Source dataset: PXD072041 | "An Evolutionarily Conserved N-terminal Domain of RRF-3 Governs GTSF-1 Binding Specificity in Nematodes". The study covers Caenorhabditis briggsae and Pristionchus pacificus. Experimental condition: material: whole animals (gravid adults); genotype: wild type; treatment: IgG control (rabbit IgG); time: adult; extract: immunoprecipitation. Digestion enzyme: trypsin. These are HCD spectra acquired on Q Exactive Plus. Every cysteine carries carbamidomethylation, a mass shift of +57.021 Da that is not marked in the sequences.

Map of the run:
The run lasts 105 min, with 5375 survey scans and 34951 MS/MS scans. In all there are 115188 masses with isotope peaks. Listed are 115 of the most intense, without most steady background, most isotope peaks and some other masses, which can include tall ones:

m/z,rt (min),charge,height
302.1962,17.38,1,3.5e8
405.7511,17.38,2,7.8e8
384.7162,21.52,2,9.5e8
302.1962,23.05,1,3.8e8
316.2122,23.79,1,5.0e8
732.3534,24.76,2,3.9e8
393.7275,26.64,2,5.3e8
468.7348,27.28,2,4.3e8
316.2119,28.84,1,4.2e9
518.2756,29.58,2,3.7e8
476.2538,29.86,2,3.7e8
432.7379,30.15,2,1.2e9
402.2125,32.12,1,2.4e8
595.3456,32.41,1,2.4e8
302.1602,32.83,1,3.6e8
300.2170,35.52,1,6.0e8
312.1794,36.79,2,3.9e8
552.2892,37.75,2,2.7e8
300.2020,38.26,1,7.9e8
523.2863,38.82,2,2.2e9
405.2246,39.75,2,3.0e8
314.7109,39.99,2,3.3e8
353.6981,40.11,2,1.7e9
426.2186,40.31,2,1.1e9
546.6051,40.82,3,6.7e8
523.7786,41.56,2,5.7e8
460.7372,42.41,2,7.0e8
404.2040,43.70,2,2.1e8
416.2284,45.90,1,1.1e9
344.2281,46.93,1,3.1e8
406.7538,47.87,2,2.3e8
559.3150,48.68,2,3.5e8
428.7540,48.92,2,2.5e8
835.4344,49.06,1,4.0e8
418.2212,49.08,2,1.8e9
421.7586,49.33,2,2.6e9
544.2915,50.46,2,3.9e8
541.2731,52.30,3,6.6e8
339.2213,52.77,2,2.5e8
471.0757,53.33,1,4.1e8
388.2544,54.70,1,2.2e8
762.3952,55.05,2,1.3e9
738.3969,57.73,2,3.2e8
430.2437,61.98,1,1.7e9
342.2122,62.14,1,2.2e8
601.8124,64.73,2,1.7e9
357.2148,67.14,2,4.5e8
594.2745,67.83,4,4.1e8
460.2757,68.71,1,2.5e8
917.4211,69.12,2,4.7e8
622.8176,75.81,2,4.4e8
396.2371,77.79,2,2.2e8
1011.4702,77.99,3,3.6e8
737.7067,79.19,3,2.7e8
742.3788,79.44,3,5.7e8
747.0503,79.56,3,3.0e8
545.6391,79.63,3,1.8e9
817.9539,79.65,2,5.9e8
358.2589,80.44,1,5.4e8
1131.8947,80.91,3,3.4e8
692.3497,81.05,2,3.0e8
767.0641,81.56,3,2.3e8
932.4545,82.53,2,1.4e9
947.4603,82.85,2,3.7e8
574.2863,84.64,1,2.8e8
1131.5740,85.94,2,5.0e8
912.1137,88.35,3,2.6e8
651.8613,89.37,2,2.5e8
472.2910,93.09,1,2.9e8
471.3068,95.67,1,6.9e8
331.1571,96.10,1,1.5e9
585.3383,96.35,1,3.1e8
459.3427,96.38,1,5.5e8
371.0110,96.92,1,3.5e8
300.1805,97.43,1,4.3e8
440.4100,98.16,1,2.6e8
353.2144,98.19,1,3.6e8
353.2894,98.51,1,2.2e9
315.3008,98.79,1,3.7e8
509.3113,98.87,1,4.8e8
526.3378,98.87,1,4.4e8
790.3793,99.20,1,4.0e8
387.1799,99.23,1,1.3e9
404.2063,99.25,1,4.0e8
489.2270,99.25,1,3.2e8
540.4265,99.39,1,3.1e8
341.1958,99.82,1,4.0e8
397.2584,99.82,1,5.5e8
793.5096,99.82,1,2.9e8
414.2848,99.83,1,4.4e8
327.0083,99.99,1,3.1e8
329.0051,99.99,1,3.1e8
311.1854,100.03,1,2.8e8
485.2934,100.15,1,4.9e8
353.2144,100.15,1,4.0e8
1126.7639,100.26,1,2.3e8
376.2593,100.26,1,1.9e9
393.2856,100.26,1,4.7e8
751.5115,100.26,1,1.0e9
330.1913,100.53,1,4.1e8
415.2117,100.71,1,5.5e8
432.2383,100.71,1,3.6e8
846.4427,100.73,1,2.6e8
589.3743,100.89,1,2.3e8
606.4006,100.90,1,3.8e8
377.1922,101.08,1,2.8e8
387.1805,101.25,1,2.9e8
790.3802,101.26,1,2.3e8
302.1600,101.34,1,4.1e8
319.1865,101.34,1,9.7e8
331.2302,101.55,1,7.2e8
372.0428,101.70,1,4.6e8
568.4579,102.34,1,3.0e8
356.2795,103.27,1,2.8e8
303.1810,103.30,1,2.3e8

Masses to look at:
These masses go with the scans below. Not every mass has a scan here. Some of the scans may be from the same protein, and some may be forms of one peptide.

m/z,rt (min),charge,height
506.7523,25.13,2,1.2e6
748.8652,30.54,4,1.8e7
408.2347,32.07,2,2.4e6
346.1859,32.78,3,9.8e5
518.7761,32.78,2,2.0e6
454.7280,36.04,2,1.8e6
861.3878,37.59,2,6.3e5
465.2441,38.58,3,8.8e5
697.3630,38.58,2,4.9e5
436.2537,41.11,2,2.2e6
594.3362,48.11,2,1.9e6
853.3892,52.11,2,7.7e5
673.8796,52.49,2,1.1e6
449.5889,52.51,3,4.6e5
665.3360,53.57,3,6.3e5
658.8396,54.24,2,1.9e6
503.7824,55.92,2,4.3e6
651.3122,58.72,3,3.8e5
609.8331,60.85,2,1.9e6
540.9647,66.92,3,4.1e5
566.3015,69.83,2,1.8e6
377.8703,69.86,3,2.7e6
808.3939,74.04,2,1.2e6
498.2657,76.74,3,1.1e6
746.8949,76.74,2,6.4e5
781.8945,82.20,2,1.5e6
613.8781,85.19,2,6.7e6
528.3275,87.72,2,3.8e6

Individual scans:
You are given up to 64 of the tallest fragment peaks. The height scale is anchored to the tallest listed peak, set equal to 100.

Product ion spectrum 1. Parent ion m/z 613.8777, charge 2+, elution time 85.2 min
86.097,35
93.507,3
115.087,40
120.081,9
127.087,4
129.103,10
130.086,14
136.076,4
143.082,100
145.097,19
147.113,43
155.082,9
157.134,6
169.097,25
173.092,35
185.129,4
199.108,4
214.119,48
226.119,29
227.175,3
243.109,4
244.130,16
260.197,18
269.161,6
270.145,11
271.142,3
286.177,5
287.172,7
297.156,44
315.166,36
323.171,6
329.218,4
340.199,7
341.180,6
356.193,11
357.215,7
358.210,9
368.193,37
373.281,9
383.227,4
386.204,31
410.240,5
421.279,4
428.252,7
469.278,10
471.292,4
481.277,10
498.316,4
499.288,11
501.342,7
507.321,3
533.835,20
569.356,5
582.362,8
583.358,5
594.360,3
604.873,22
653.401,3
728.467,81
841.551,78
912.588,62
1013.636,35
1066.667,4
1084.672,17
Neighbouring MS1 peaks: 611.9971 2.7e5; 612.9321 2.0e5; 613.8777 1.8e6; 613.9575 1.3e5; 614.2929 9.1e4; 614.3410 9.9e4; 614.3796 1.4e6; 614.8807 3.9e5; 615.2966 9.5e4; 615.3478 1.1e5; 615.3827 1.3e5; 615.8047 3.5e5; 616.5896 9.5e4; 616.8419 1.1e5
Interpreted peaks:
* 86.097 = L/I immonium
* 115.087 = a2
* 129.103 = y1-H2O
* 130.086 = y1-NH3
* 143.082 = b2
* 145.097 = int(AT-CO)
* 147.113 = y1
* 155.082 = int(AT-H2O)
* 157.134 = int(AI-CO)
* 173.092 = int(AT)
* 185.129 = int(AI)
* 214.119 = b3
* 226.119 = int(AAT-H2O)
* 227.175 = int(IL)
* 243.109 = int(NQ)
* 244.130 = int(AAT)
* 260.197 = y2
* 286.177 = int(TAI)
* 287.172 = a4
* 297.156 = b4-H2O
* 315.166 = b4
* 356.193 = int(LNQ)
* 357.215 = int(ATAI)
* 358.210 = a5
* 368.193 = b5-H2O
* 373.281 = y3
* 386.204 = b5
* 421.279 = y7++
* 469.278 = int(ILNQ)
* 471.292 = a6
* 481.277 = b6-H2O
* 498.316 = y9-H2O++
* 499.288 = b6
* 501.342 = y4
* 507.321 = y9++
* 533.835 = y10-H2O++
* 569.356 = y11-H2O++
* 594.360 = b7-H2O
* 604.873 = p-H2O++
* 728.467 = y6
* 841.551 = y7
* 912.588 = y8
* 1013.636 = y9
* 1066.667 = y10-H2O
* 1084.672 = y10
Sequence: AAATAILNQLIK
Probability: 0.99
Runners-up: none

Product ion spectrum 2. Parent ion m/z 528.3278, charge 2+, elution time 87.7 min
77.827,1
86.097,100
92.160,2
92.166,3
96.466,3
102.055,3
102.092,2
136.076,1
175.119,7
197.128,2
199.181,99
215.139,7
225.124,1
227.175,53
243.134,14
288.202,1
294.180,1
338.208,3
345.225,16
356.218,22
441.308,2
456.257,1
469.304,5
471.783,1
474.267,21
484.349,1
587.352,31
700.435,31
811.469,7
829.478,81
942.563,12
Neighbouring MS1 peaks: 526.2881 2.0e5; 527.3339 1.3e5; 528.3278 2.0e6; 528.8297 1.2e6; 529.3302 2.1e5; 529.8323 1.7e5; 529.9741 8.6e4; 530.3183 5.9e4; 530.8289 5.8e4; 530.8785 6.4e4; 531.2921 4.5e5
Interpreted peaks:
* 86.097 = L/I immonium
* 102.055 = E immonium
* 175.119 = y1
* 199.181 = a2
* 215.139 = int(LE-CO)
* 225.124 = int(LE-H2O)
* 227.175 = b2
* 243.134 = int(LE)
* 288.202 = y2
* 294.180 = y5++
* 338.208 = b3-H2O
* 345.225 = y3
* 356.218 = b3
* 441.308 = a4
* 456.257 = y4-H2O
* 469.304 = b4
* 471.783 = y8++
* 474.267 = y4
* 587.352 = y5
* 700.435 = y6
* 811.469 = y7-H2O
* 829.478 = y7
* 942.563 = y8
Sequence: LLELLEGLR
Probability: 0.99
Runners-up: none

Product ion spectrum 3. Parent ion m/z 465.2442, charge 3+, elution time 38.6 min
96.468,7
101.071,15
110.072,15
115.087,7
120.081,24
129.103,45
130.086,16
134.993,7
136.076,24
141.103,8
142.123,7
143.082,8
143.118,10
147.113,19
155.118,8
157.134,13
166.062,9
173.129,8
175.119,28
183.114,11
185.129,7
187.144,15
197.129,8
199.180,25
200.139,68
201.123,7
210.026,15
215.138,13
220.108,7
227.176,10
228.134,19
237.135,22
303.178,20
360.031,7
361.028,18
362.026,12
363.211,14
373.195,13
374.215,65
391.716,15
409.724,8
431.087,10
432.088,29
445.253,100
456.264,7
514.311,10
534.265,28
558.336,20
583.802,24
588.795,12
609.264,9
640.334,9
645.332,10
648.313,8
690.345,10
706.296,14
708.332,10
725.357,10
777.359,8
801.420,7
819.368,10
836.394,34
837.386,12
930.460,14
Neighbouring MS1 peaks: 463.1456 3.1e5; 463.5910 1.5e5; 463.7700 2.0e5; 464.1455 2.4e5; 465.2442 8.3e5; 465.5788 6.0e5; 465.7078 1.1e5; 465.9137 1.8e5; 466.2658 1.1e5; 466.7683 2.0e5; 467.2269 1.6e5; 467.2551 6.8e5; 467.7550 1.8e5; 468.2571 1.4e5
Interpreted peaks:
* 101.071 = Q immonium
* 110.072 = H immonium
* 115.087 = int(AA-CO)
* 143.082 = int(AA)
* 157.134 = int(LA-CO)
* 175.119 = y1
* 185.129 = int(LA)
* 200.139 = a2
* 228.134 = b2
* 237.135 = int(VH)
* 303.178 = y2
* 374.215 = y3
* 445.253 = y4
* 534.265 = y9++
* 558.336 = y5
* 583.802 = y10++
* 708.332 = b6
* 801.420 = y7
* 819.368 = b7-NH3
* 836.394 = b7
* 930.460 = y8
Sequence: NIVHEDQLAAQR
Probability: 0.99
Runners-up: none

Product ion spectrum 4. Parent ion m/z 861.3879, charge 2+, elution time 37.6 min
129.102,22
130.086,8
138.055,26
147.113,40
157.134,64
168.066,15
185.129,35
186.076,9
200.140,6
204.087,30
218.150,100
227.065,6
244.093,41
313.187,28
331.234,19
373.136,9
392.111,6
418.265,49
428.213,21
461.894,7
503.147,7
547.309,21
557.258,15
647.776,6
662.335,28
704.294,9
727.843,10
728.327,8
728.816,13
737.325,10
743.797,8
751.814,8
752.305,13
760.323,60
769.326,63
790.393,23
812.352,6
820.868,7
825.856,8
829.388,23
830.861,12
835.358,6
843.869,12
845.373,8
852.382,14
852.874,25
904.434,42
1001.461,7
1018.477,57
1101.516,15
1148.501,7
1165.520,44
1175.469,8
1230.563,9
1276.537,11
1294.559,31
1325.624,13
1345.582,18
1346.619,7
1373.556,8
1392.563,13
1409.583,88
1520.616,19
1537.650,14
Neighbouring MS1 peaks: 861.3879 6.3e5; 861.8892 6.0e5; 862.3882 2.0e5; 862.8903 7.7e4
Interpreted peaks:
* 129.102 = y1-H2O
* 130.086 = y1-NH3
* 147.113 = y1
* 157.134 = a2
* 185.129 = b2
* 200.140 = y2-H2O
* 218.150 = y2
* 244.093 = int(QD)
* 313.187 = b3
* 331.234 = y3
* 373.136 = int(QDE)
* 392.111 = int(DEM[+15.9949])
* 418.265 = y4
* 428.213 = b4
* 547.309 = y5
* 557.258 = b5
* 647.776 = y11++
* 662.335 = y6
* 704.294 = b6
* 737.325 = y13-CH4SO++
* 760.323 = y13-H2O++
* 769.326 = y13++
* 790.393 = y7
* 829.388 = p-CH4SO++
* 852.382 = p-H2O++
* 852.874 = p-NH3++
* 904.434 = y8
* 1001.461 = y9-NH3
* 1018.477 = y9
* 1101.516 = y10-CH4SO
* 1148.501 = y10-NH3
* 1165.520 = y10
* 1175.469 = b10
* 1230.563 = y11-CH4SO
* 1276.537 = y11-H2O
* 1294.559 = y11
* 1345.582 = y12-CH4SO
* 1392.563 = y12-NH3
* 1409.583 = y12
* 1520.616 = y13-NH3
* 1537.650 = y13
Sequence: ALQDEM[+15.9949]NNQDESIAK
Probability: 0.99
Runners-up: none

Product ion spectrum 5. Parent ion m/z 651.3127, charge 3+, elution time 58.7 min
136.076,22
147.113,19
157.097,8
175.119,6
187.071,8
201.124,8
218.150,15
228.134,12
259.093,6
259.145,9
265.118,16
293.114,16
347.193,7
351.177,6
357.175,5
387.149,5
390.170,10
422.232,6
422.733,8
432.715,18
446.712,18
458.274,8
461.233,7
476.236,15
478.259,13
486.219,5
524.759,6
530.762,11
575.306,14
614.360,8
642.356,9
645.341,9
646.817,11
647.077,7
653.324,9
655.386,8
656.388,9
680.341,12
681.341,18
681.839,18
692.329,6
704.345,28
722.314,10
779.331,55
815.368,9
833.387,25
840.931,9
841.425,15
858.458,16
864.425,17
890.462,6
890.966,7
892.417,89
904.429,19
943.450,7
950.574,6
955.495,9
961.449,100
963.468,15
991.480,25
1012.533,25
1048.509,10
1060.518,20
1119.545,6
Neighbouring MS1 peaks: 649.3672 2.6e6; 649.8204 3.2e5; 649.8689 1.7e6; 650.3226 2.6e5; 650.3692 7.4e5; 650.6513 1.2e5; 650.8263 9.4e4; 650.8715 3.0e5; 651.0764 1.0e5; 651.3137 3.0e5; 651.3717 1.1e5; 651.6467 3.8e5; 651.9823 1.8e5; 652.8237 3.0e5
Interpreted peaks:
* 136.076 = Y immonium
* 147.113 = y1
* 157.097 = int(VG)
* 187.071 = int(EG)
* 201.124 = y2-NH3
* 218.150 = y2
* 228.134 = int(VGA)
* 259.093 = int(EE)
* 265.118 = int(YE-CO)
* 293.114 = int(YE)
* 347.193 = y3
* 357.175 = int(GEGL)
* 387.149 = int(GAEE)
* 390.170 = b7++
* 446.712 = b8++
* 476.236 = y4
* 524.759 = b10++
* 530.762 = y10++
* 575.306 = y5
* 680.341 = y13++
* 704.345 = y6
* 722.314 = b6
* 779.331 = b7
* 833.387 = y7
* 864.425 = a8
* 892.417 = b8
* 904.429 = y8
* 961.449 = y9
* 991.480 = b9
* 1048.509 = b10
* 1060.518 = y10
* 1119.545 = b11
Sequence: SRYEGEGLVGAEEVEEAK
Probability: 0.99
Runners-up: none

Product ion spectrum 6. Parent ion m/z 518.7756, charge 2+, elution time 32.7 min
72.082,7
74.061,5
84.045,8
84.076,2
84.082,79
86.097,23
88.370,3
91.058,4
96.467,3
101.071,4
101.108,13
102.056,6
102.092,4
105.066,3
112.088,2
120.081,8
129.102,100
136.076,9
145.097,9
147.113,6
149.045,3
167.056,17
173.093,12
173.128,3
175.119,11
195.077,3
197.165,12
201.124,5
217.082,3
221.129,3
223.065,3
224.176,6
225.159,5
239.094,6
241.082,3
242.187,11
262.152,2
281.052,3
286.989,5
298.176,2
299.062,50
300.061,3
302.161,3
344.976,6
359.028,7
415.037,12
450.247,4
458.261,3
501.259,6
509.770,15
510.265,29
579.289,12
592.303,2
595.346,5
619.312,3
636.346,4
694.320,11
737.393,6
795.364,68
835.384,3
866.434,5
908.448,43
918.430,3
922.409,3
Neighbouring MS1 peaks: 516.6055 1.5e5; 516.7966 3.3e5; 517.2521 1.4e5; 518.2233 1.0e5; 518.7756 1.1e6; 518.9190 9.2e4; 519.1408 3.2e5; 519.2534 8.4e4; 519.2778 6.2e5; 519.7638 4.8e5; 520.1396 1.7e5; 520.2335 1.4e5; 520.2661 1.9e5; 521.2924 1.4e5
Interpreted peaks:
* 74.061 = T immonium
* 84.045 = E-H2O immonium
* 84.082 = K-NH3 immonium
* 86.097 = L/I immonium
* 101.071 = Q immonium
* 101.108 = a1
* 102.056 = E immonium
* 112.088 = R-NH3 immonium
* 120.081 = F immonium
* 175.119 = y1
* 224.176 = b2-H2O
* 225.159 = b2-NH3
* 242.187 = b2
* 450.247 = y3
* 458.261 = b4
* 509.770 = p-H2O++
* 510.265 = p-NH3++
* 579.289 = y4
* 694.320 = y5
* 795.364 = y6
* 908.448 = y7
Sequence: KLTDEQFR
Probability: 0.99
Runners-up: none

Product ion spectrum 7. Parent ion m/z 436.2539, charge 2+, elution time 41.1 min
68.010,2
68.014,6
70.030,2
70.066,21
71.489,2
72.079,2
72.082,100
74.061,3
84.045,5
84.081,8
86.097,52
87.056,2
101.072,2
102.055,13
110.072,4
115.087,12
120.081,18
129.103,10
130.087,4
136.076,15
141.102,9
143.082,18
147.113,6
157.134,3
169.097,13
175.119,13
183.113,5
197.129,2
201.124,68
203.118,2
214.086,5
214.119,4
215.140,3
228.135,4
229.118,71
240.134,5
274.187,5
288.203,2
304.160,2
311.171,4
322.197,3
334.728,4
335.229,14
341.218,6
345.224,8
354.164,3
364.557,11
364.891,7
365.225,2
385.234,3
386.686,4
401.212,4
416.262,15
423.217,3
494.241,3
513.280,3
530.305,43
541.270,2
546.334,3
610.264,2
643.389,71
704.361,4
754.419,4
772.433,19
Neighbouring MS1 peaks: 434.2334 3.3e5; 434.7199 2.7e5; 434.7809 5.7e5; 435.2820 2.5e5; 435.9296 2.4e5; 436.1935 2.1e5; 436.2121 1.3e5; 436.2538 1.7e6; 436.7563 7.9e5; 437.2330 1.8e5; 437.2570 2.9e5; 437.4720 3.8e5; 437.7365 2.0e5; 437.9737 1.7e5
Interpreted peaks:
* 72.082 = V immonium
* 84.045 = E-H2O immonium
* 86.097 = L/I immonium
* 87.056 = N immonium
* 102.055 = E immonium
* 115.087 = int(AA-CO)
* 143.082 = int(AA)
* 175.119 = y1
* 201.124 = a2
* 228.135 = int(IN)
* 229.118 = b2
* 274.187 = y2
* 322.197 = y6++
* 345.224 = y3
* 416.262 = y4
* 513.280 = y5-NH3
* 530.305 = y5
* 643.389 = y6
* 754.419 = y7-H2O
* 772.433 = y7
Sequence: VEINAAVR
Probability: 0.99
Runners-up: none

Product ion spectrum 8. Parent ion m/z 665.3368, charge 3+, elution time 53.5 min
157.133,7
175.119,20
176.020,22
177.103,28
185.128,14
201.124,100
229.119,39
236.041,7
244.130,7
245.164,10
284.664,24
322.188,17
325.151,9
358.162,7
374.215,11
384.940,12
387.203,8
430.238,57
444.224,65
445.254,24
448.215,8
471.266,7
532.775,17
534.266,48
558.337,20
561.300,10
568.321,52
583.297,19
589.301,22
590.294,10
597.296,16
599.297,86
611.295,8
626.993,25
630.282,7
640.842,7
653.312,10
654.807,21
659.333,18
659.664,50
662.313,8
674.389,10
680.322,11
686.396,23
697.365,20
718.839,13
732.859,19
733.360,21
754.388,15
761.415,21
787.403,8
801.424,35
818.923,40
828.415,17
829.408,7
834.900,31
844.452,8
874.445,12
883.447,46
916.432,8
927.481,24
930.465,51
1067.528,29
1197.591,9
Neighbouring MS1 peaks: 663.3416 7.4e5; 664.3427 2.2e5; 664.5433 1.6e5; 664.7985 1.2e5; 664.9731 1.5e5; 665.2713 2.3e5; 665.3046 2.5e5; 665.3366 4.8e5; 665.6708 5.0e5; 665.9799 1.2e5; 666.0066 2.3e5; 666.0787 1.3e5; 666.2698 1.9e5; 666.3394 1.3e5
Relative to scan 3, this peptide measures about 600.28 Da heavier. Recurring here: scan 3's y1, y3, y4, y5, y7, y8 and y9++. Moved by the same mass: that scan's b2 to 828.415 (b7 here).
Interpreted peaks:
* 157.133 = int(LA-CO)
* 175.119 = y1
* 185.128 = int(LA)
* 201.124 = a2
* 229.119 = b2
* 244.130 = int(DK)
* 358.162 = b3
* 374.215 = y3
* 445.254 = y4
* 532.775 = b9++
* 534.266 = y9++
* 558.337 = y5
* 589.301 = y15+++
* 597.296 = b10++
* 626.993 = y16+++
* 654.807 = b11++
* 659.333 = p-H2O+++
* 659.664 = p-NH3+++
* 686.396 = y6
* 697.365 = y12++
* 718.839 = b12++
* 761.415 = y13++
* 801.424 = y7
* 818.923 = y14++
* 828.415 = b7
* 874.445 = y15-H2O++
* 883.447 = y15++
* 927.481 = b8
* 930.465 = y8
* 1067.528 = y9
Sequence: DLEDKNIVHEDQLAAQR
Probability: 0.99
Runners-up: none

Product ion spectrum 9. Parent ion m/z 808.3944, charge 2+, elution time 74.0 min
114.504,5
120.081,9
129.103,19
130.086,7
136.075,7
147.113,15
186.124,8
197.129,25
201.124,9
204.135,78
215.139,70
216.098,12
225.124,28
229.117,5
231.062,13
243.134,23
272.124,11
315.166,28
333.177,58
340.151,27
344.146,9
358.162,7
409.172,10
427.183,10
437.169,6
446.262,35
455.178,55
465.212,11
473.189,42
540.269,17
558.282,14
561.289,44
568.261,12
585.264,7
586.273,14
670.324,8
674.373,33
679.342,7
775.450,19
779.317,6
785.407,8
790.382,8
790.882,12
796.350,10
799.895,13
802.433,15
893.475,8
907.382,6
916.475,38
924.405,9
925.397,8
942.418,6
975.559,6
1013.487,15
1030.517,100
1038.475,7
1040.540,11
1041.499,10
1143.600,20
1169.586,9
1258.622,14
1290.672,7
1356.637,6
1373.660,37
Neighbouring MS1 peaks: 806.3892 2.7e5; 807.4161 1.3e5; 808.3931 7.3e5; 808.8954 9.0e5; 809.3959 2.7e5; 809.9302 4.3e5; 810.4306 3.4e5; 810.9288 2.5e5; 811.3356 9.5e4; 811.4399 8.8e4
Interpreted peaks:
* 129.103 = y1-H2O
* 130.086 = y1-NH3
* 147.113 = y1
* 186.124 = y2-H2O
* 201.124 = int(LD-CO)
* 204.135 = y2
* 215.139 = a2
* 225.124 = b2-H2O
* 229.117 = int(LD)
* 231.062 = int(DD)
* 243.134 = b2
* 315.166 = y3-H2O
* 333.177 = y3
* 340.151 = b3-H2O
* 344.146 = int(LDD)
* 358.162 = b3
* 446.262 = y4
* 455.178 = b4-H2O
* 473.189 = b4
* 561.289 = y5
* 568.261 = b5-H2O
* 586.273 = b5
* 674.373 = y6
* 785.407 = y7-NH3
* 796.350 = b7-H2O
* 802.433 = y7
* 916.475 = y8
* 924.405 = b8-H2O
* 925.397 = b8-NH3
* 942.418 = b8
* 1013.487 = y9-NH3
* 1030.517 = y9
* 1038.475 = b9-NH3
* 1143.600 = y10
* 1258.622 = y11
* 1356.637 = y12-NH3
* 1373.660 = y12
Sequence: ELDDINNQLDIEGK
Probability: 0.99
Runners-up: none

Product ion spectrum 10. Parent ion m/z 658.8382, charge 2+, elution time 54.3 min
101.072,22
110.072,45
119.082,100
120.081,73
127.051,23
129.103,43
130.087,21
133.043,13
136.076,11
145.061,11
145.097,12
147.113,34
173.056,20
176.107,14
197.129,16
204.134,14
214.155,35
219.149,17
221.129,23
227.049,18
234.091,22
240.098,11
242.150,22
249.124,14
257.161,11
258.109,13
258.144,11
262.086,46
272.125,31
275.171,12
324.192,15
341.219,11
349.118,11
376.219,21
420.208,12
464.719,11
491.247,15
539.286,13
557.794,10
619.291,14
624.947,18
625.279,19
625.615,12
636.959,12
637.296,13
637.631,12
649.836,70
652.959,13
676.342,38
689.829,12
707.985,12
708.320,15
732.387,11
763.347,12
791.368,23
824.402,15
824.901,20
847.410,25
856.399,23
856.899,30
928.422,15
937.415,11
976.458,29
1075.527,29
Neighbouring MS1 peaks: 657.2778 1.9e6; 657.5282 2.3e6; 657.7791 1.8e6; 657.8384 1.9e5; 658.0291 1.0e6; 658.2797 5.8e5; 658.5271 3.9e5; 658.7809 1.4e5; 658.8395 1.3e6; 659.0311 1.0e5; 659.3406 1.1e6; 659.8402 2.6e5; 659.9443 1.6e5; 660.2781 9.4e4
Interpreted peaks:
* 101.072 = a1
* 129.103 = y1-H2O
* 130.087 = y1-NH3
* 147.113 = y1
* 204.134 = y2
* 214.155 = a2
* 242.150 = b2
* 324.192 = b3-NH3
* 341.219 = b3
* 420.208 = y4
* 491.247 = y5
* 649.836 = p-H2O++
* 732.387 = y7
* 847.410 = y8
* 976.458 = y9
* 1075.527 = y10
Sequence: QLVEDLQASEGK
Probability: 0.99
Runners-up: none

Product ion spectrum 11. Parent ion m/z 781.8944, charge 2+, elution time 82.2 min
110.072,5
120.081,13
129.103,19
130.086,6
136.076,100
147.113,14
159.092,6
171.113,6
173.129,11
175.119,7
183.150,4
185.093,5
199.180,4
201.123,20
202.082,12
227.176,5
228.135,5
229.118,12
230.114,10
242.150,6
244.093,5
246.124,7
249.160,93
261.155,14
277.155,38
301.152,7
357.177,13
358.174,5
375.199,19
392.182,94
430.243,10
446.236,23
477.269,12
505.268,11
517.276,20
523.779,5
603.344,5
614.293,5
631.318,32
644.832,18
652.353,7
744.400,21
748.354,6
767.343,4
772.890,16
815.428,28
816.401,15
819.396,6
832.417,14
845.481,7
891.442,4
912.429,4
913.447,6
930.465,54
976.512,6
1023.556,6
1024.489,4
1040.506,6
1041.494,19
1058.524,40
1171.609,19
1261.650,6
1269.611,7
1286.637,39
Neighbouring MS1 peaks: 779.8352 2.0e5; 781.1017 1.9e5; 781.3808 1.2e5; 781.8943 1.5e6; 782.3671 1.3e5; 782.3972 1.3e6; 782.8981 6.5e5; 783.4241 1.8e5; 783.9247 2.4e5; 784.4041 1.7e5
Interpreted peaks:
* 129.103 = y1-H2O
* 130.086 = y1-NH3
* 136.076 = Y immonium
* 147.113 = y1
* 201.123 = int(LD-CO)
* 228.135 = int(LN)
* 229.118 = int(LD)
* 242.150 = int(LQ)
* 244.093 = int(QD)
* 249.160 = a2
* 261.155 = y2
* 277.155 = b2
* 357.177 = int(DLQ)
* 358.174 = y3-NH3
* 375.199 = y3
* 392.182 = b3
* 446.236 = y4
* 477.269 = a4
* 505.268 = b4
* 517.276 = y5
* 614.293 = y6-NH3
* 631.318 = y6
* 744.400 = y7
* 748.354 = b6
* 772.890 = p-H2O++
* 819.396 = b7
* 913.447 = y9-NH3
* 930.465 = y9
* 1040.506 = y10-H2O
* 1041.494 = y10-NH3
* 1058.524 = y10
* 1171.609 = y11
* 1269.611 = y12-NH3
* 1286.637 = y12
Sequence: YLDLQDALNAANNK
Probability: 0.99
Runners-up: none

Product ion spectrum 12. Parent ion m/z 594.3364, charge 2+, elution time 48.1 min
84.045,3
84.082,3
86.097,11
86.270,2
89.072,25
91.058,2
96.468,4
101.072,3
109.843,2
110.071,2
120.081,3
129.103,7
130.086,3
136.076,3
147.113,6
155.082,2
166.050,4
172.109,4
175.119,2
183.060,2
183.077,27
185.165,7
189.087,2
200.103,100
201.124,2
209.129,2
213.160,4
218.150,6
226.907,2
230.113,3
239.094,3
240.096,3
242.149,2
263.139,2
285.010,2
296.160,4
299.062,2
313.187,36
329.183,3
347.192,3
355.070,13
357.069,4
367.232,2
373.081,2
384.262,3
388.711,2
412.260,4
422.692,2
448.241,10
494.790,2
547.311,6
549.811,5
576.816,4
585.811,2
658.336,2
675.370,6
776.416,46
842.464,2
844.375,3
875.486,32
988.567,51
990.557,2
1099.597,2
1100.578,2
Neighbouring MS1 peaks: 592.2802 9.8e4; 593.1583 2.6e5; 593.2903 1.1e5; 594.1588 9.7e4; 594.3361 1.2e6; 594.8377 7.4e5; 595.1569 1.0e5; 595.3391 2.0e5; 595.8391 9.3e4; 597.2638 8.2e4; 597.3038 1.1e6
Interpreted peaks:
* 84.045 = E-H2O immonium
* 84.082 = K-NH3 immonium
* 86.097 = L/I immonium
* 101.072 = Q immonium
* 129.103 = y1-H2O
* 130.086 = y1-NH3
* 147.113 = y1
* 172.109 = a2
* 183.077 = b2-NH3
* 185.165 = int(LV-CO)
* 200.103 = b2
* 201.124 = y2-NH3
* 213.160 = int(LV)
* 218.150 = y2
* 230.113 = int(TQ)
* 242.149 = int(QL)
* 296.160 = b3-NH3
* 313.187 = b3
* 329.183 = y3-H2O
* 347.192 = y3
* 384.262 = a4
* 388.711 = y7++
* 412.260 = b4
* 448.241 = y4
* 494.790 = y9++
* 547.311 = y5
* 549.811 = y10-H2O++
* 658.336 = y6-NH3
* 675.370 = y6
* 776.416 = y7
* 875.486 = y8
* 988.567 = y9
* 1099.597 = y10-NH3
Sequence: AQLVTQVTEAK
Probability: 0.99
Runners-up: none

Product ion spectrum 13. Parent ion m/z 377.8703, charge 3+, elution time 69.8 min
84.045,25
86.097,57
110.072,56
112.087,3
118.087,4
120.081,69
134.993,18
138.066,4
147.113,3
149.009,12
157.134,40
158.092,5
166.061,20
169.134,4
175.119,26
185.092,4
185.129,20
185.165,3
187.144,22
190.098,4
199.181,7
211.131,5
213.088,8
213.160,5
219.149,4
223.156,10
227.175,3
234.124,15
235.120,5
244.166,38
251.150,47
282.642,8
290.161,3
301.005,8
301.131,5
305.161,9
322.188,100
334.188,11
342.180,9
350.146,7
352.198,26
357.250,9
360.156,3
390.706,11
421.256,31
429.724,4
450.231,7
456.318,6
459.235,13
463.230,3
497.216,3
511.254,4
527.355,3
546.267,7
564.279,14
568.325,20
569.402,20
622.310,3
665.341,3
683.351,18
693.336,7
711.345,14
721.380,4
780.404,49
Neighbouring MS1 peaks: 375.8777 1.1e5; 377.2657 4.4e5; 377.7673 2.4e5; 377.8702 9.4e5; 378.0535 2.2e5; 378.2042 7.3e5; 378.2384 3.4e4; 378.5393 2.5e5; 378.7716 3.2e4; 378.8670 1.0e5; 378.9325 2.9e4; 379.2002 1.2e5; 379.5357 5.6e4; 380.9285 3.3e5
Interpreted peaks:
* 86.097 = L/I immonium
* 110.072 = H immonium
* 112.087 = R-NH3 immonium
* 120.081 = F immonium
* 158.092 = y1-NH3
* 175.119 = y1
* 185.092 = int(PD-CO)
* 187.144 = a2
* 211.131 = y3++
* 213.088 = int(PD)
* 223.156 = int(LH-CO)
* 235.120 = int(HP)
* 251.150 = int(LH)
* 282.642 = b5++
* 305.161 = y2-NH3
* 322.188 = y2
* 334.188 = b3-H2O
* 342.180 = y5++
* 350.146 = int(HPD)
* 352.198 = b3
* 360.156 = int(PDF)
* 390.706 = y6++
* 421.256 = y3
* 450.231 = y7-H2O++
* 459.235 = y7++
* 463.230 = int(LHPD)
* 497.216 = int(HPDF)
* 546.267 = b5-H2O
* 564.279 = b5
* 568.325 = y4
* 665.341 = y5-H2O
* 683.351 = y5
* 693.336 = b6-H2O
* 711.345 = b6
* 780.404 = y6
Sequence: TLHPDFVFR
Probability: 0.99
Runners-up: none

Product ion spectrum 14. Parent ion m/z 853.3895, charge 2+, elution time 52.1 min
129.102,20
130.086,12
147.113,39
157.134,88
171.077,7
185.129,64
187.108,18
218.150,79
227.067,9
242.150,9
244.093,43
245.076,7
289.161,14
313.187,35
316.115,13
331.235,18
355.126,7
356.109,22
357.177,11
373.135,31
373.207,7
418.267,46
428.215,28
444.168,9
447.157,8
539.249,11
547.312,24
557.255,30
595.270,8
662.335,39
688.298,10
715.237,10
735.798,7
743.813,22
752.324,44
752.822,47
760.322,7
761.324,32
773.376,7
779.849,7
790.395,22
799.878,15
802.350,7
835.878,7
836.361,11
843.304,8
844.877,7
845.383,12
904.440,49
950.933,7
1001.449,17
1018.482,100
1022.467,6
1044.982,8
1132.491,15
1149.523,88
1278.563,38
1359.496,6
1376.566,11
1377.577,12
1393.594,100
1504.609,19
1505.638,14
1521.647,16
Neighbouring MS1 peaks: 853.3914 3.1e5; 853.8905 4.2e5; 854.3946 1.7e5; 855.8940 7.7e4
Relative to scan 4, the neutral mass is about 16.00 Da lighter. Recurring here: that scan's y2, y3, y4, y5, y6, y7, y8 and y9. Shifted by that mass: scan 4's b6 to 688.298, y10 to 1149.523, y11 to 1278.563, y12 to 1393.594, y13 to 1521.647.
Interpreted peaks:
* 129.102 = y1-H2O
* 130.086 = y1-NH3
* 147.113 = y1
* 157.134 = a2
* 185.129 = b2
* 218.150 = y2
* 227.067 = int(DE-H2O)
* 242.150 = int(LQ)
* 244.093 = int(QD)
* 245.076 = int(DE)
* 313.187 = b3
* 331.235 = y3
* 355.126 = int(QDE-H2O)
* 357.177 = int(LQD)
* 373.135 = int(QDE)
* 418.267 = y4
* 428.215 = b4
* 539.249 = b5-H2O
* 547.312 = y5
* 557.255 = b5
* 662.335 = y6
* 688.298 = b6
* 752.324 = y13-H2O++
* 752.822 = y13-NH3++
* 761.324 = y13++
* 773.376 = y7-NH3
* 790.395 = y7
* 844.877 = p-NH3++
* 845.383 = p-NH3++ isotope
* 904.440 = y8
* 1001.449 = y9-NH3
* 1018.482 = y9
* 1132.491 = y10-NH3
* 1149.523 = y10
* 1278.563 = y11
* 1376.566 = y12-NH3
* 1377.577 = y12-NH3 isotope
* 1393.594 = y12
* 1521.647 = y13
Sequence: ALQDEMNNQDESIAK
Probability: 0.99
Runners-up: none

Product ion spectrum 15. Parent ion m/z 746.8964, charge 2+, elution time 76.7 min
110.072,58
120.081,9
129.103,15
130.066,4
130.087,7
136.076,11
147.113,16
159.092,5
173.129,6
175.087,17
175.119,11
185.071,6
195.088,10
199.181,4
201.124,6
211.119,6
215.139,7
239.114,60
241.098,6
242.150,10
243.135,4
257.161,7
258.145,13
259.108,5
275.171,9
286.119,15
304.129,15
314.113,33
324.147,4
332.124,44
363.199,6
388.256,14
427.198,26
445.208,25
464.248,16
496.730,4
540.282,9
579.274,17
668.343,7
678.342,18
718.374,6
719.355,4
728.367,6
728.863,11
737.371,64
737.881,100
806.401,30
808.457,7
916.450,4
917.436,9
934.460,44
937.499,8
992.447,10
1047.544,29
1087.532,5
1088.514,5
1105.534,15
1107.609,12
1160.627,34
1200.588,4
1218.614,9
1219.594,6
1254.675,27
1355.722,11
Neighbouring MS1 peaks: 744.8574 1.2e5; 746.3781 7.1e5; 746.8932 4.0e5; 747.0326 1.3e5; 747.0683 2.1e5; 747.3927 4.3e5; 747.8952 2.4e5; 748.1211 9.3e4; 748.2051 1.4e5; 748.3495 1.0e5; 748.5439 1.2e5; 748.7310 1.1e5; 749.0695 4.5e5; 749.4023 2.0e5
Interpreted peaks:
* 110.072 = H immonium
* 120.081 = F immonium
* 129.103 = y1-H2O
* 130.087 = y1-NH3
* 136.076 = Y immonium
* 147.113 = y1
* 211.119 = a2
* 215.139 = int(LE-CO)
* 239.114 = b2
* 242.150 = int(LQ)
* 243.135 = int(LE)
* 257.161 = y2-H2O
* 258.145 = y2-NH3
* 275.171 = y2
* 388.256 = y3
* 496.730 = b9++
* 808.457 = y7
* 937.499 = y8
* 992.447 = b9
* 1105.534 = b10
* 1107.609 = y10
* 1218.614 = b11
* 1254.675 = y11
* 1355.722 = y12
Sequence: HTFGLESYGILQK
Probability: 0.99
Runners-up: none

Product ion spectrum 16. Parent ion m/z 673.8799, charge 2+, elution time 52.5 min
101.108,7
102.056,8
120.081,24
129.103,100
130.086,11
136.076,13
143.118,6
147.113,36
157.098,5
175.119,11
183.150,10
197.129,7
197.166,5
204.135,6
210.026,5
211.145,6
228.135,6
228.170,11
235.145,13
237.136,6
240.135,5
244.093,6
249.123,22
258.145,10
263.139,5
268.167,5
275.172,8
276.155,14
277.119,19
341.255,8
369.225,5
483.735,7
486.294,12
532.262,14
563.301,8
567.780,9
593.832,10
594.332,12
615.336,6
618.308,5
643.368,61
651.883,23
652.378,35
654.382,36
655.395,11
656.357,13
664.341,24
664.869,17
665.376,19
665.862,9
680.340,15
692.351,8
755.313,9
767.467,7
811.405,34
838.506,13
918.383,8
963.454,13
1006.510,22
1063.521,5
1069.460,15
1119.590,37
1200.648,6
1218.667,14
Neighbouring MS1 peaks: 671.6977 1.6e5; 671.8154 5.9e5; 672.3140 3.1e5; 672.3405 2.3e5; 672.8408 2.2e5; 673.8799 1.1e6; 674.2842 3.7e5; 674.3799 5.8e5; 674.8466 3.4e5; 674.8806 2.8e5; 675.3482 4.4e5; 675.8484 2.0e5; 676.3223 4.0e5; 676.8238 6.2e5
Interpreted peaks:
* 101.108 = a1
* 102.056 = E immonium
* 129.103 = y1-H2O
* 130.086 = y1-NH3
* 147.113 = y1
* 211.145 = b2-NH3
* 228.170 = b2
* 258.145 = y2-H2O
* 276.155 = y2
* 341.255 = b3
* 563.301 = y5
* 664.869 = p-H2O++
* 665.376 = p-NH3++
* 692.351 = y6
* 1006.510 = y9
* 1119.590 = y10
* 1200.648 = b11
* 1218.667 = y11
Sequence: KVISNLESSLEK
Probability: 0.99
Runners-up: none

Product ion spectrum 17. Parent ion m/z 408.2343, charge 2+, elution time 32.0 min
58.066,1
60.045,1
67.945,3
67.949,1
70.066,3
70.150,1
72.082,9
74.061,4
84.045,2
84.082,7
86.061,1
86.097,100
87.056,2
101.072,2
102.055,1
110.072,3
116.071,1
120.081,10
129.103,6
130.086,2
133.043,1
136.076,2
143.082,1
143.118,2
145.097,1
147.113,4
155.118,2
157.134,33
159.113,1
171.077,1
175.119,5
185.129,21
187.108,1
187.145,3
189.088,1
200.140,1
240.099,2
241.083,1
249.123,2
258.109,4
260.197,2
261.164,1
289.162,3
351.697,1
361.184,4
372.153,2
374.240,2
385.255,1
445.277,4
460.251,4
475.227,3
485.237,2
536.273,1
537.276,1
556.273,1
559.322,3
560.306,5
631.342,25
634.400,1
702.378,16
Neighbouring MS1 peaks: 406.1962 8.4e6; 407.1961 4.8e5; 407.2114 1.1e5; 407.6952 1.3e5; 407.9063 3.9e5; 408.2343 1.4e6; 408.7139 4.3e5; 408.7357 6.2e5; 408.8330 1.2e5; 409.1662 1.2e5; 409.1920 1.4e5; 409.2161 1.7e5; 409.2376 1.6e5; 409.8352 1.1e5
Interpreted peaks:
* 84.082 = K-NH3 immonium
* 86.097 = L/I immonium
* 87.056 = N immonium
* 129.103 = y1-H2O
* 130.086 = y1-NH3
* 143.082 = int(AA)
* 147.113 = y1
* 157.134 = a2
* 185.129 = b2
* 258.109 = int(AAD)
* 260.197 = y2
* 351.697 = y7++
* 372.153 = int(ADAN)
* 374.240 = y3
* 445.277 = y4
* 556.273 = b6
* 560.306 = y5
* 631.342 = y6
* 702.378 = y7
Sequence: LAADANLK
Probability: 0.98
Runners-up: none

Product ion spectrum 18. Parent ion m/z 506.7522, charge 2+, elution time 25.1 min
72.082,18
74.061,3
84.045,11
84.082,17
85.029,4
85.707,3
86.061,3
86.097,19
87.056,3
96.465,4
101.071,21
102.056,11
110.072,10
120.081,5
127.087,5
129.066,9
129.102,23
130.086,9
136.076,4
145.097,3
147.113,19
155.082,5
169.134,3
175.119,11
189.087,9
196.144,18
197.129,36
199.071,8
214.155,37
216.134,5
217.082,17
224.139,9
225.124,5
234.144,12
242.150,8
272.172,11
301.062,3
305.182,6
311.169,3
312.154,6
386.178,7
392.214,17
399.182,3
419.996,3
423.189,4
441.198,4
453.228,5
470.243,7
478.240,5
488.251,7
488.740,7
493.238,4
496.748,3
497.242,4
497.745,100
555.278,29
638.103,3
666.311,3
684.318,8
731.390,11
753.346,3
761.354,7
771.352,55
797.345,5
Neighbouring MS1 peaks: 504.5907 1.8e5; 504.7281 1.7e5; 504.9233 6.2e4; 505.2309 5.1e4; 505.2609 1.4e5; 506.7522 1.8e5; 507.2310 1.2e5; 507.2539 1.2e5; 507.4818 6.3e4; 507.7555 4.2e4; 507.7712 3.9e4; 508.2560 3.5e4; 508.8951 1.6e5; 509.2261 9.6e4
Interpreted peaks:
* 84.045 = E-H2O immonium
* 84.082 = K-NH3 immonium
* 86.097 = L/I immonium
* 101.071 = a1
* 102.056 = E immonium
* 129.102 = y1-H2O
* 130.086 = y1-NH3
* 136.076 = Y immonium
* 147.113 = y1
* 189.087 = int(SE-CO)
* 199.071 = int(SE-H2O)
* 214.155 = a2
* 216.134 = y2-H2O
* 217.082 = int(SE)
* 224.139 = b2-H2O
* 225.124 = b2-NH3
* 234.144 = y2
* 242.150 = b2
* 305.182 = y3
* 311.169 = b3-H2O
* 312.154 = b3-NH3
* 386.178 = y7++
* 392.214 = y4
* 441.198 = b4-NH3
* 497.745 = p-H2O++
* 555.278 = y5
* 666.311 = y6-H2O
* 684.318 = y6
* 753.346 = y7-H2O
* 761.354 = b7-H2O
* 771.352 = y7
Sequence: QISEYSASK
Probability: 0.99
Runners-up: none

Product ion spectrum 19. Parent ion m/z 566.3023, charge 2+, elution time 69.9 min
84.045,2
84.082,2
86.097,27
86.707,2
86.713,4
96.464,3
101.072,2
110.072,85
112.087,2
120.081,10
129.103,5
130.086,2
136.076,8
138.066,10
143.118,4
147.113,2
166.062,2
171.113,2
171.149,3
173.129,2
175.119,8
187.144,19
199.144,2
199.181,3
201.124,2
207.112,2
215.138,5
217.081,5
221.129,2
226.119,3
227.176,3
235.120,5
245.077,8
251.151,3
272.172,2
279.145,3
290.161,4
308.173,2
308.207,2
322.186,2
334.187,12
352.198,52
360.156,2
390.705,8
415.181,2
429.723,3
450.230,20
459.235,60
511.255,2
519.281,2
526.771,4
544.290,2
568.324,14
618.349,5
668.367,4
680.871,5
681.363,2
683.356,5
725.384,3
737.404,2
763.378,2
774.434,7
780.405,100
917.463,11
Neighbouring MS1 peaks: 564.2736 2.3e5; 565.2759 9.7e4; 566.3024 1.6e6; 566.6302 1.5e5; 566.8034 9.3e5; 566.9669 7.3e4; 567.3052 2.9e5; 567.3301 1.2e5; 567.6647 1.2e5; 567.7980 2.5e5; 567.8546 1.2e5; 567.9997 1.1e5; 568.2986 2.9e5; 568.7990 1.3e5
The same neutral mass as scan 13, at another charge and at about the same time. Shared peaks include scan 13's b3, y1, y2, y4, y5, y6, y6++ and y7++.
Interpreted peaks:
* 86.097 = L/I immonium
* 110.072 = H immonium
* 112.087 = R-NH3 immonium
* 120.081 = F immonium
* 175.119 = y1
* 187.144 = a2
* 215.138 = b2
* 235.120 = int(HP)
* 251.151 = int(LH)
* 322.186 = y2
* 334.187 = b3-H2O
* 352.198 = b3
* 360.156 = int(PDF)
* 390.705 = y6++
* 450.230 = y7-H2O++
* 459.235 = y7++
* 568.324 = y4
* 683.356 = y5
* 763.378 = y6-NH3
* 780.405 = y6
* 917.463 = y7
Sequence: TLHPDFVFR
Probability: 0.99
Runners-up: none

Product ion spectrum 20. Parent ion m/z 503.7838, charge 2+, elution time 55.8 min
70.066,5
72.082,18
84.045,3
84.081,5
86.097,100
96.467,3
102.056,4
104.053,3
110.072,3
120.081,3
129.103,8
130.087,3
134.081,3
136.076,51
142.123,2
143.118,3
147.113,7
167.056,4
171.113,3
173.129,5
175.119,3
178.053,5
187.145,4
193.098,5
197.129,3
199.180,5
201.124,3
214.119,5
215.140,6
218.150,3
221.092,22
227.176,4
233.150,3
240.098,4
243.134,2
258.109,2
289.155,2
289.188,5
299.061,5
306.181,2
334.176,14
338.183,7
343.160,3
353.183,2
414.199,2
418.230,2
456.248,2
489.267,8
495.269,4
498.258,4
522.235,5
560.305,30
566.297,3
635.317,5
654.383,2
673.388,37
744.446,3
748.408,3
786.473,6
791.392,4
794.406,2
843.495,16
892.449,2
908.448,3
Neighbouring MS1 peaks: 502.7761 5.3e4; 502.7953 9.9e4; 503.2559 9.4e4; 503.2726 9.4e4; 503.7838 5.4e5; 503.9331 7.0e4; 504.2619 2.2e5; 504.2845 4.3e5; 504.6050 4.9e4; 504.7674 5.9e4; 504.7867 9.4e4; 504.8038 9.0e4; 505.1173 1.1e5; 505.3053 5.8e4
Interpreted peaks:
* 84.045 = E-H2O immonium
* 84.081 = K-NH3 immonium
* 86.097 = L/I immonium
* 102.056 = E immonium
* 129.103 = y1-H2O
* 130.087 = y1-NH3
* 136.076 = Y immonium
* 143.118 = int(GI-CO)
* 147.113 = y1
* 171.113 = int(GI)
* 193.098 = a2
* 199.180 = int(IL-CO)
* 201.124 = y2-NH3
* 218.150 = y2
* 221.092 = b2
* 227.176 = int(IL)
* 289.188 = y3
* 306.181 = a3
* 334.176 = b3
* 343.160 = int(AAEA)
* 418.230 = y4
* 489.267 = y5
* 495.269 = p-NH3++
* 560.305 = y6
* 673.388 = y7
* 786.473 = y8
* 843.495 = y9
Sequence: YGILAAEAAK
Probability: 0.99
Runners-up: none

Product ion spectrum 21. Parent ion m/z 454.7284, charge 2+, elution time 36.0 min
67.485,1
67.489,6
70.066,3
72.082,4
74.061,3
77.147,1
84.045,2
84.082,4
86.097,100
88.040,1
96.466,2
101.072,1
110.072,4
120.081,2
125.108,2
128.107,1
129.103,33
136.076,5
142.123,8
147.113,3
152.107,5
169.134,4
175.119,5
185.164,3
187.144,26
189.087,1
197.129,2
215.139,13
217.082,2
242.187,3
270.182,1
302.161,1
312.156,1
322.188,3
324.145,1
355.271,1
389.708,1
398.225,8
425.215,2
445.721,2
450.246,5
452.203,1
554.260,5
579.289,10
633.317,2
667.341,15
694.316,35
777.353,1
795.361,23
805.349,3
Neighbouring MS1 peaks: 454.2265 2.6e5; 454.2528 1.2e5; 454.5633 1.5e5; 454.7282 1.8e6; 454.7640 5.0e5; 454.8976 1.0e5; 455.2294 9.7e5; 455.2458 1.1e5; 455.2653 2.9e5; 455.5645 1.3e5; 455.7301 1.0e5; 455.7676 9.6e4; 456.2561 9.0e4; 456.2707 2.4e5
Relative to scan 6, this peptide measures about 128.09 Da lighter. Shared peaks include that scan's y1, y3, y4, y5 and y6.
Interpreted peaks:
* 74.061 = T immonium
* 84.045 = E-H2O immonium
* 86.097 = L/I immonium
* 88.040 = D immonium
* 101.072 = Q immonium
* 120.081 = F immonium
* 175.119 = y1
* 187.144 = a2
* 189.087 = int(TD-CO)
* 197.129 = b2-H2O
* 215.139 = b2
* 217.082 = int(TD)
* 312.156 = b3-H2O
* 322.188 = y2
* 445.721 = p-H2O++
* 450.246 = y3
* 579.289 = y4
* 694.316 = y5
* 777.353 = y6-H2O
* 795.361 = y6
Sequence: LTDEQFR
Probability: 0.98
Runners-up: none

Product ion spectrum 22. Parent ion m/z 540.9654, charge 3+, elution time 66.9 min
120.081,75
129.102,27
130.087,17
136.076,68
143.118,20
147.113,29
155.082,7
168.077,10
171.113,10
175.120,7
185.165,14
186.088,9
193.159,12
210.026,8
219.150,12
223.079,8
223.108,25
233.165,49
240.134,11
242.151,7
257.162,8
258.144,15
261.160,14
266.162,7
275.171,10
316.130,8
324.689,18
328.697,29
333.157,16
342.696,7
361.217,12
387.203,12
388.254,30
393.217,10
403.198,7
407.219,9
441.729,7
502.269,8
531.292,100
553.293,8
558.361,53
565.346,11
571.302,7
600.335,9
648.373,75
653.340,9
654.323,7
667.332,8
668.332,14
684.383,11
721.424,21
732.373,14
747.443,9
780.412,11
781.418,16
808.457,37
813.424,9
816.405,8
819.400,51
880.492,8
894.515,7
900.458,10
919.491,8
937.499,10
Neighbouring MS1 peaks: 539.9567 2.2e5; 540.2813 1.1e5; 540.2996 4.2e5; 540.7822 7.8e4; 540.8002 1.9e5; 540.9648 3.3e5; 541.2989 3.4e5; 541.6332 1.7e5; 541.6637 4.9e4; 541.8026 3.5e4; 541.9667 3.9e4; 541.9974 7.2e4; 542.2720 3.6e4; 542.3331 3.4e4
Against scan 15, the neutral mass is about 128.10 Da heavier. Recurring here: scan 15's y1, y2, y3, y7 and y8.
Interpreted peaks:
* 120.081 = F immonium
* 129.102 = y1-H2O
* 130.087 = y1-NH3
* 136.076 = Y immonium
* 147.113 = y1
* 257.162 = y2-H2O
* 258.144 = y2-NH3
* 266.162 = b2
* 275.171 = y2
* 342.696 = b6++
* 361.217 = y6++
* 388.254 = y3
* 407.219 = b7++
* 441.729 = b8-H2O++
* 553.293 = b5-H2O
* 558.361 = y5
* 571.302 = b5
* 684.383 = b6
* 721.424 = y6
* 808.457 = y7
* 813.424 = b7
* 900.458 = b8
* 919.491 = y8-H2O
* 937.499 = y8
Sequence: KHTFGLESYGILQK
Probability: 0.99
Runners-up: none

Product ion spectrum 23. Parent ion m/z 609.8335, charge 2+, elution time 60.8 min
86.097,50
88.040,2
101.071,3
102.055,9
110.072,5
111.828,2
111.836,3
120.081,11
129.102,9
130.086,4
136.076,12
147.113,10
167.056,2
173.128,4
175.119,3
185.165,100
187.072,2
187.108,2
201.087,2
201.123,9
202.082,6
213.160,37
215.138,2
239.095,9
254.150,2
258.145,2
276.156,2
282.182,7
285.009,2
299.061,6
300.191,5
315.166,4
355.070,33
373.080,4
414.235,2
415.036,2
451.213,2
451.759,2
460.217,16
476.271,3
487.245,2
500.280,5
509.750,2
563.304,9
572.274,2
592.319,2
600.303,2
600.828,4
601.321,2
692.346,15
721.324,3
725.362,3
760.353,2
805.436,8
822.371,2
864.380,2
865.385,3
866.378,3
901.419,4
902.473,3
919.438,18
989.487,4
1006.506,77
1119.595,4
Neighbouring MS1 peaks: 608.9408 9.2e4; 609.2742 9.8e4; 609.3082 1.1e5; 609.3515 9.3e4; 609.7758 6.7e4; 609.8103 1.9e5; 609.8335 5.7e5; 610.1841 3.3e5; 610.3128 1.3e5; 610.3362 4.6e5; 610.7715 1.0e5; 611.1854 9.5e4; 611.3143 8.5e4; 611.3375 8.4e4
Against scan 16, this peptide measures about 128.09 Da lighter. Recurring here: scan 16's y1, y2, y5, y6, y9 and y10. Shifted by that mass: scan 16's b3 to 213.160 (b2 here).
Interpreted peaks:
* 86.097 = L/I immonium
* 102.055 = E immonium
* 129.102 = y1-H2O
* 130.086 = y1-NH3
* 147.113 = y1
* 173.128 = int(IS-CO)
* 185.165 = a2
* 201.123 = int(IS)
* 202.082 = int(SN)
* 213.160 = b2
* 258.145 = y2-H2O
* 276.156 = y2
* 282.182 = b3-H2O
* 300.191 = b3
* 315.166 = int(ISN)
* 414.235 = b4
* 476.271 = y4
* 563.304 = y5
* 600.828 = p-H2O++
* 601.321 = p-NH3++
* 692.346 = y6
* 805.436 = y7
* 989.487 = y9-NH3
* 1006.506 = y9
* 1119.595 = y10
Sequence: VISNLESSLEK
Probability: 0.99
Runners-up: none

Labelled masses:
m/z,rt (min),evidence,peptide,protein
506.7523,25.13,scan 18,QISEYSASK,Myo-1 (A0A2A6B5H4)
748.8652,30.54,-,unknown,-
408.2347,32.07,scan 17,LAADANLK,Myo-1 (A0A2A6B5H4)
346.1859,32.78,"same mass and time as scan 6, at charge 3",KLTDEQFR,Myo-1 (A0A2A6B5H4)
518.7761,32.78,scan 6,KLTDEQFR,Myo-1 (A0A2A6B5H4)
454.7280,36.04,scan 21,LTDEQFR,Myo-1 (A0A2A6B5H4)
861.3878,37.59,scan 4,ALQDEM[+15.9949]NNQDESIAK,Myo-1 (A0A2A6B5H4)
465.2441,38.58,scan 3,NIVHEDQLAAQR,Myo-1 (A0A2A6B5H4)
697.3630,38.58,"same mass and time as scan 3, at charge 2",NIVHEDQLAAQR,Myo-1 (A0A2A6B5H4)
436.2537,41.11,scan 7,VEINAAVR,Myo-1 (A0A2A6B5H4)
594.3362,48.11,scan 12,AQLVTQVTEAK,Myo-1 (A0A2A6B5H4)
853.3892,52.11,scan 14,ALQDEMNNQDESIAK,Myo-1 (A0A2A6B5H4)
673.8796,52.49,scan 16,KVISNLESSLEK,Myo-1 (A0A2A6B5H4)
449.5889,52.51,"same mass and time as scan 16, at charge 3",KVISNLESSLEK,Myo-1 (A0A2A6B5H4)
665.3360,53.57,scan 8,DLEDKNIVHEDQLAAQR,Myo-1 (A0A2A6B5H4)
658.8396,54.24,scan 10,QLVEDLQASEGK,Myo-1 (A0A2A6B5H4)
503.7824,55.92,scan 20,YGILAAEAAK,Myo-1 (A0A2A6B5H4)
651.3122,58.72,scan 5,SRYEGEGLVGAEEVEEAK,Myo-1 (A0A2A6B5H4)
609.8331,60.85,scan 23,VISNLESSLEK,Myo-1 (A0A2A6B5H4)
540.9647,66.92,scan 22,KHTFGLESYGILQK,Myo-1 (A0A2A6B5H4)
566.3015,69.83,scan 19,TLHPDFVFR,Myo-1 (A0A2A6B5H4)
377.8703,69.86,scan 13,TLHPDFVFR,Myo-1 (A0A2A6B5H4)
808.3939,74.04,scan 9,ELDDINNQLDIEGK,Myo-1 (A0A2A6B5H4)
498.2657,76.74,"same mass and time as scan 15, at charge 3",HTFGLESYGILQK,Myo-1 (A0A2A6B5H4)
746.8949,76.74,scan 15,HTFGLESYGILQK,Myo-1 (A0A2A6B5H4)
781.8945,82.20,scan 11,YLDLQDALNAANNK,Myo-1 (A0A2A6B5H4)
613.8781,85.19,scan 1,AAATAILNQLIK,Myo-1 (A0A2A6B5H4)
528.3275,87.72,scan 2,LLELLEGLR,Myo-1 (A0A2A6B5H4)

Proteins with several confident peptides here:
- Scans 1, 2, 3, 4, 5, 6, 7, 8, 9, 10, 11, 12, 13, 14, 15, 16, 17, 18, 19, 20, 21, 22 and 23: 21 peptides of Myo-1 (WBGene00117765, A0A2A6B5H4, Pristionchus pacificus). These scans cover residues 717-735, 742-753, 756-763, 809-822, 871-879, 936-947, 961-975, 989-1000, 1058-1065, 1126-1142, 1176-1189, 1218-1226, 1255-1265, 1276-1283, 1322-1339 and 1346-1359 of its 1889 residues.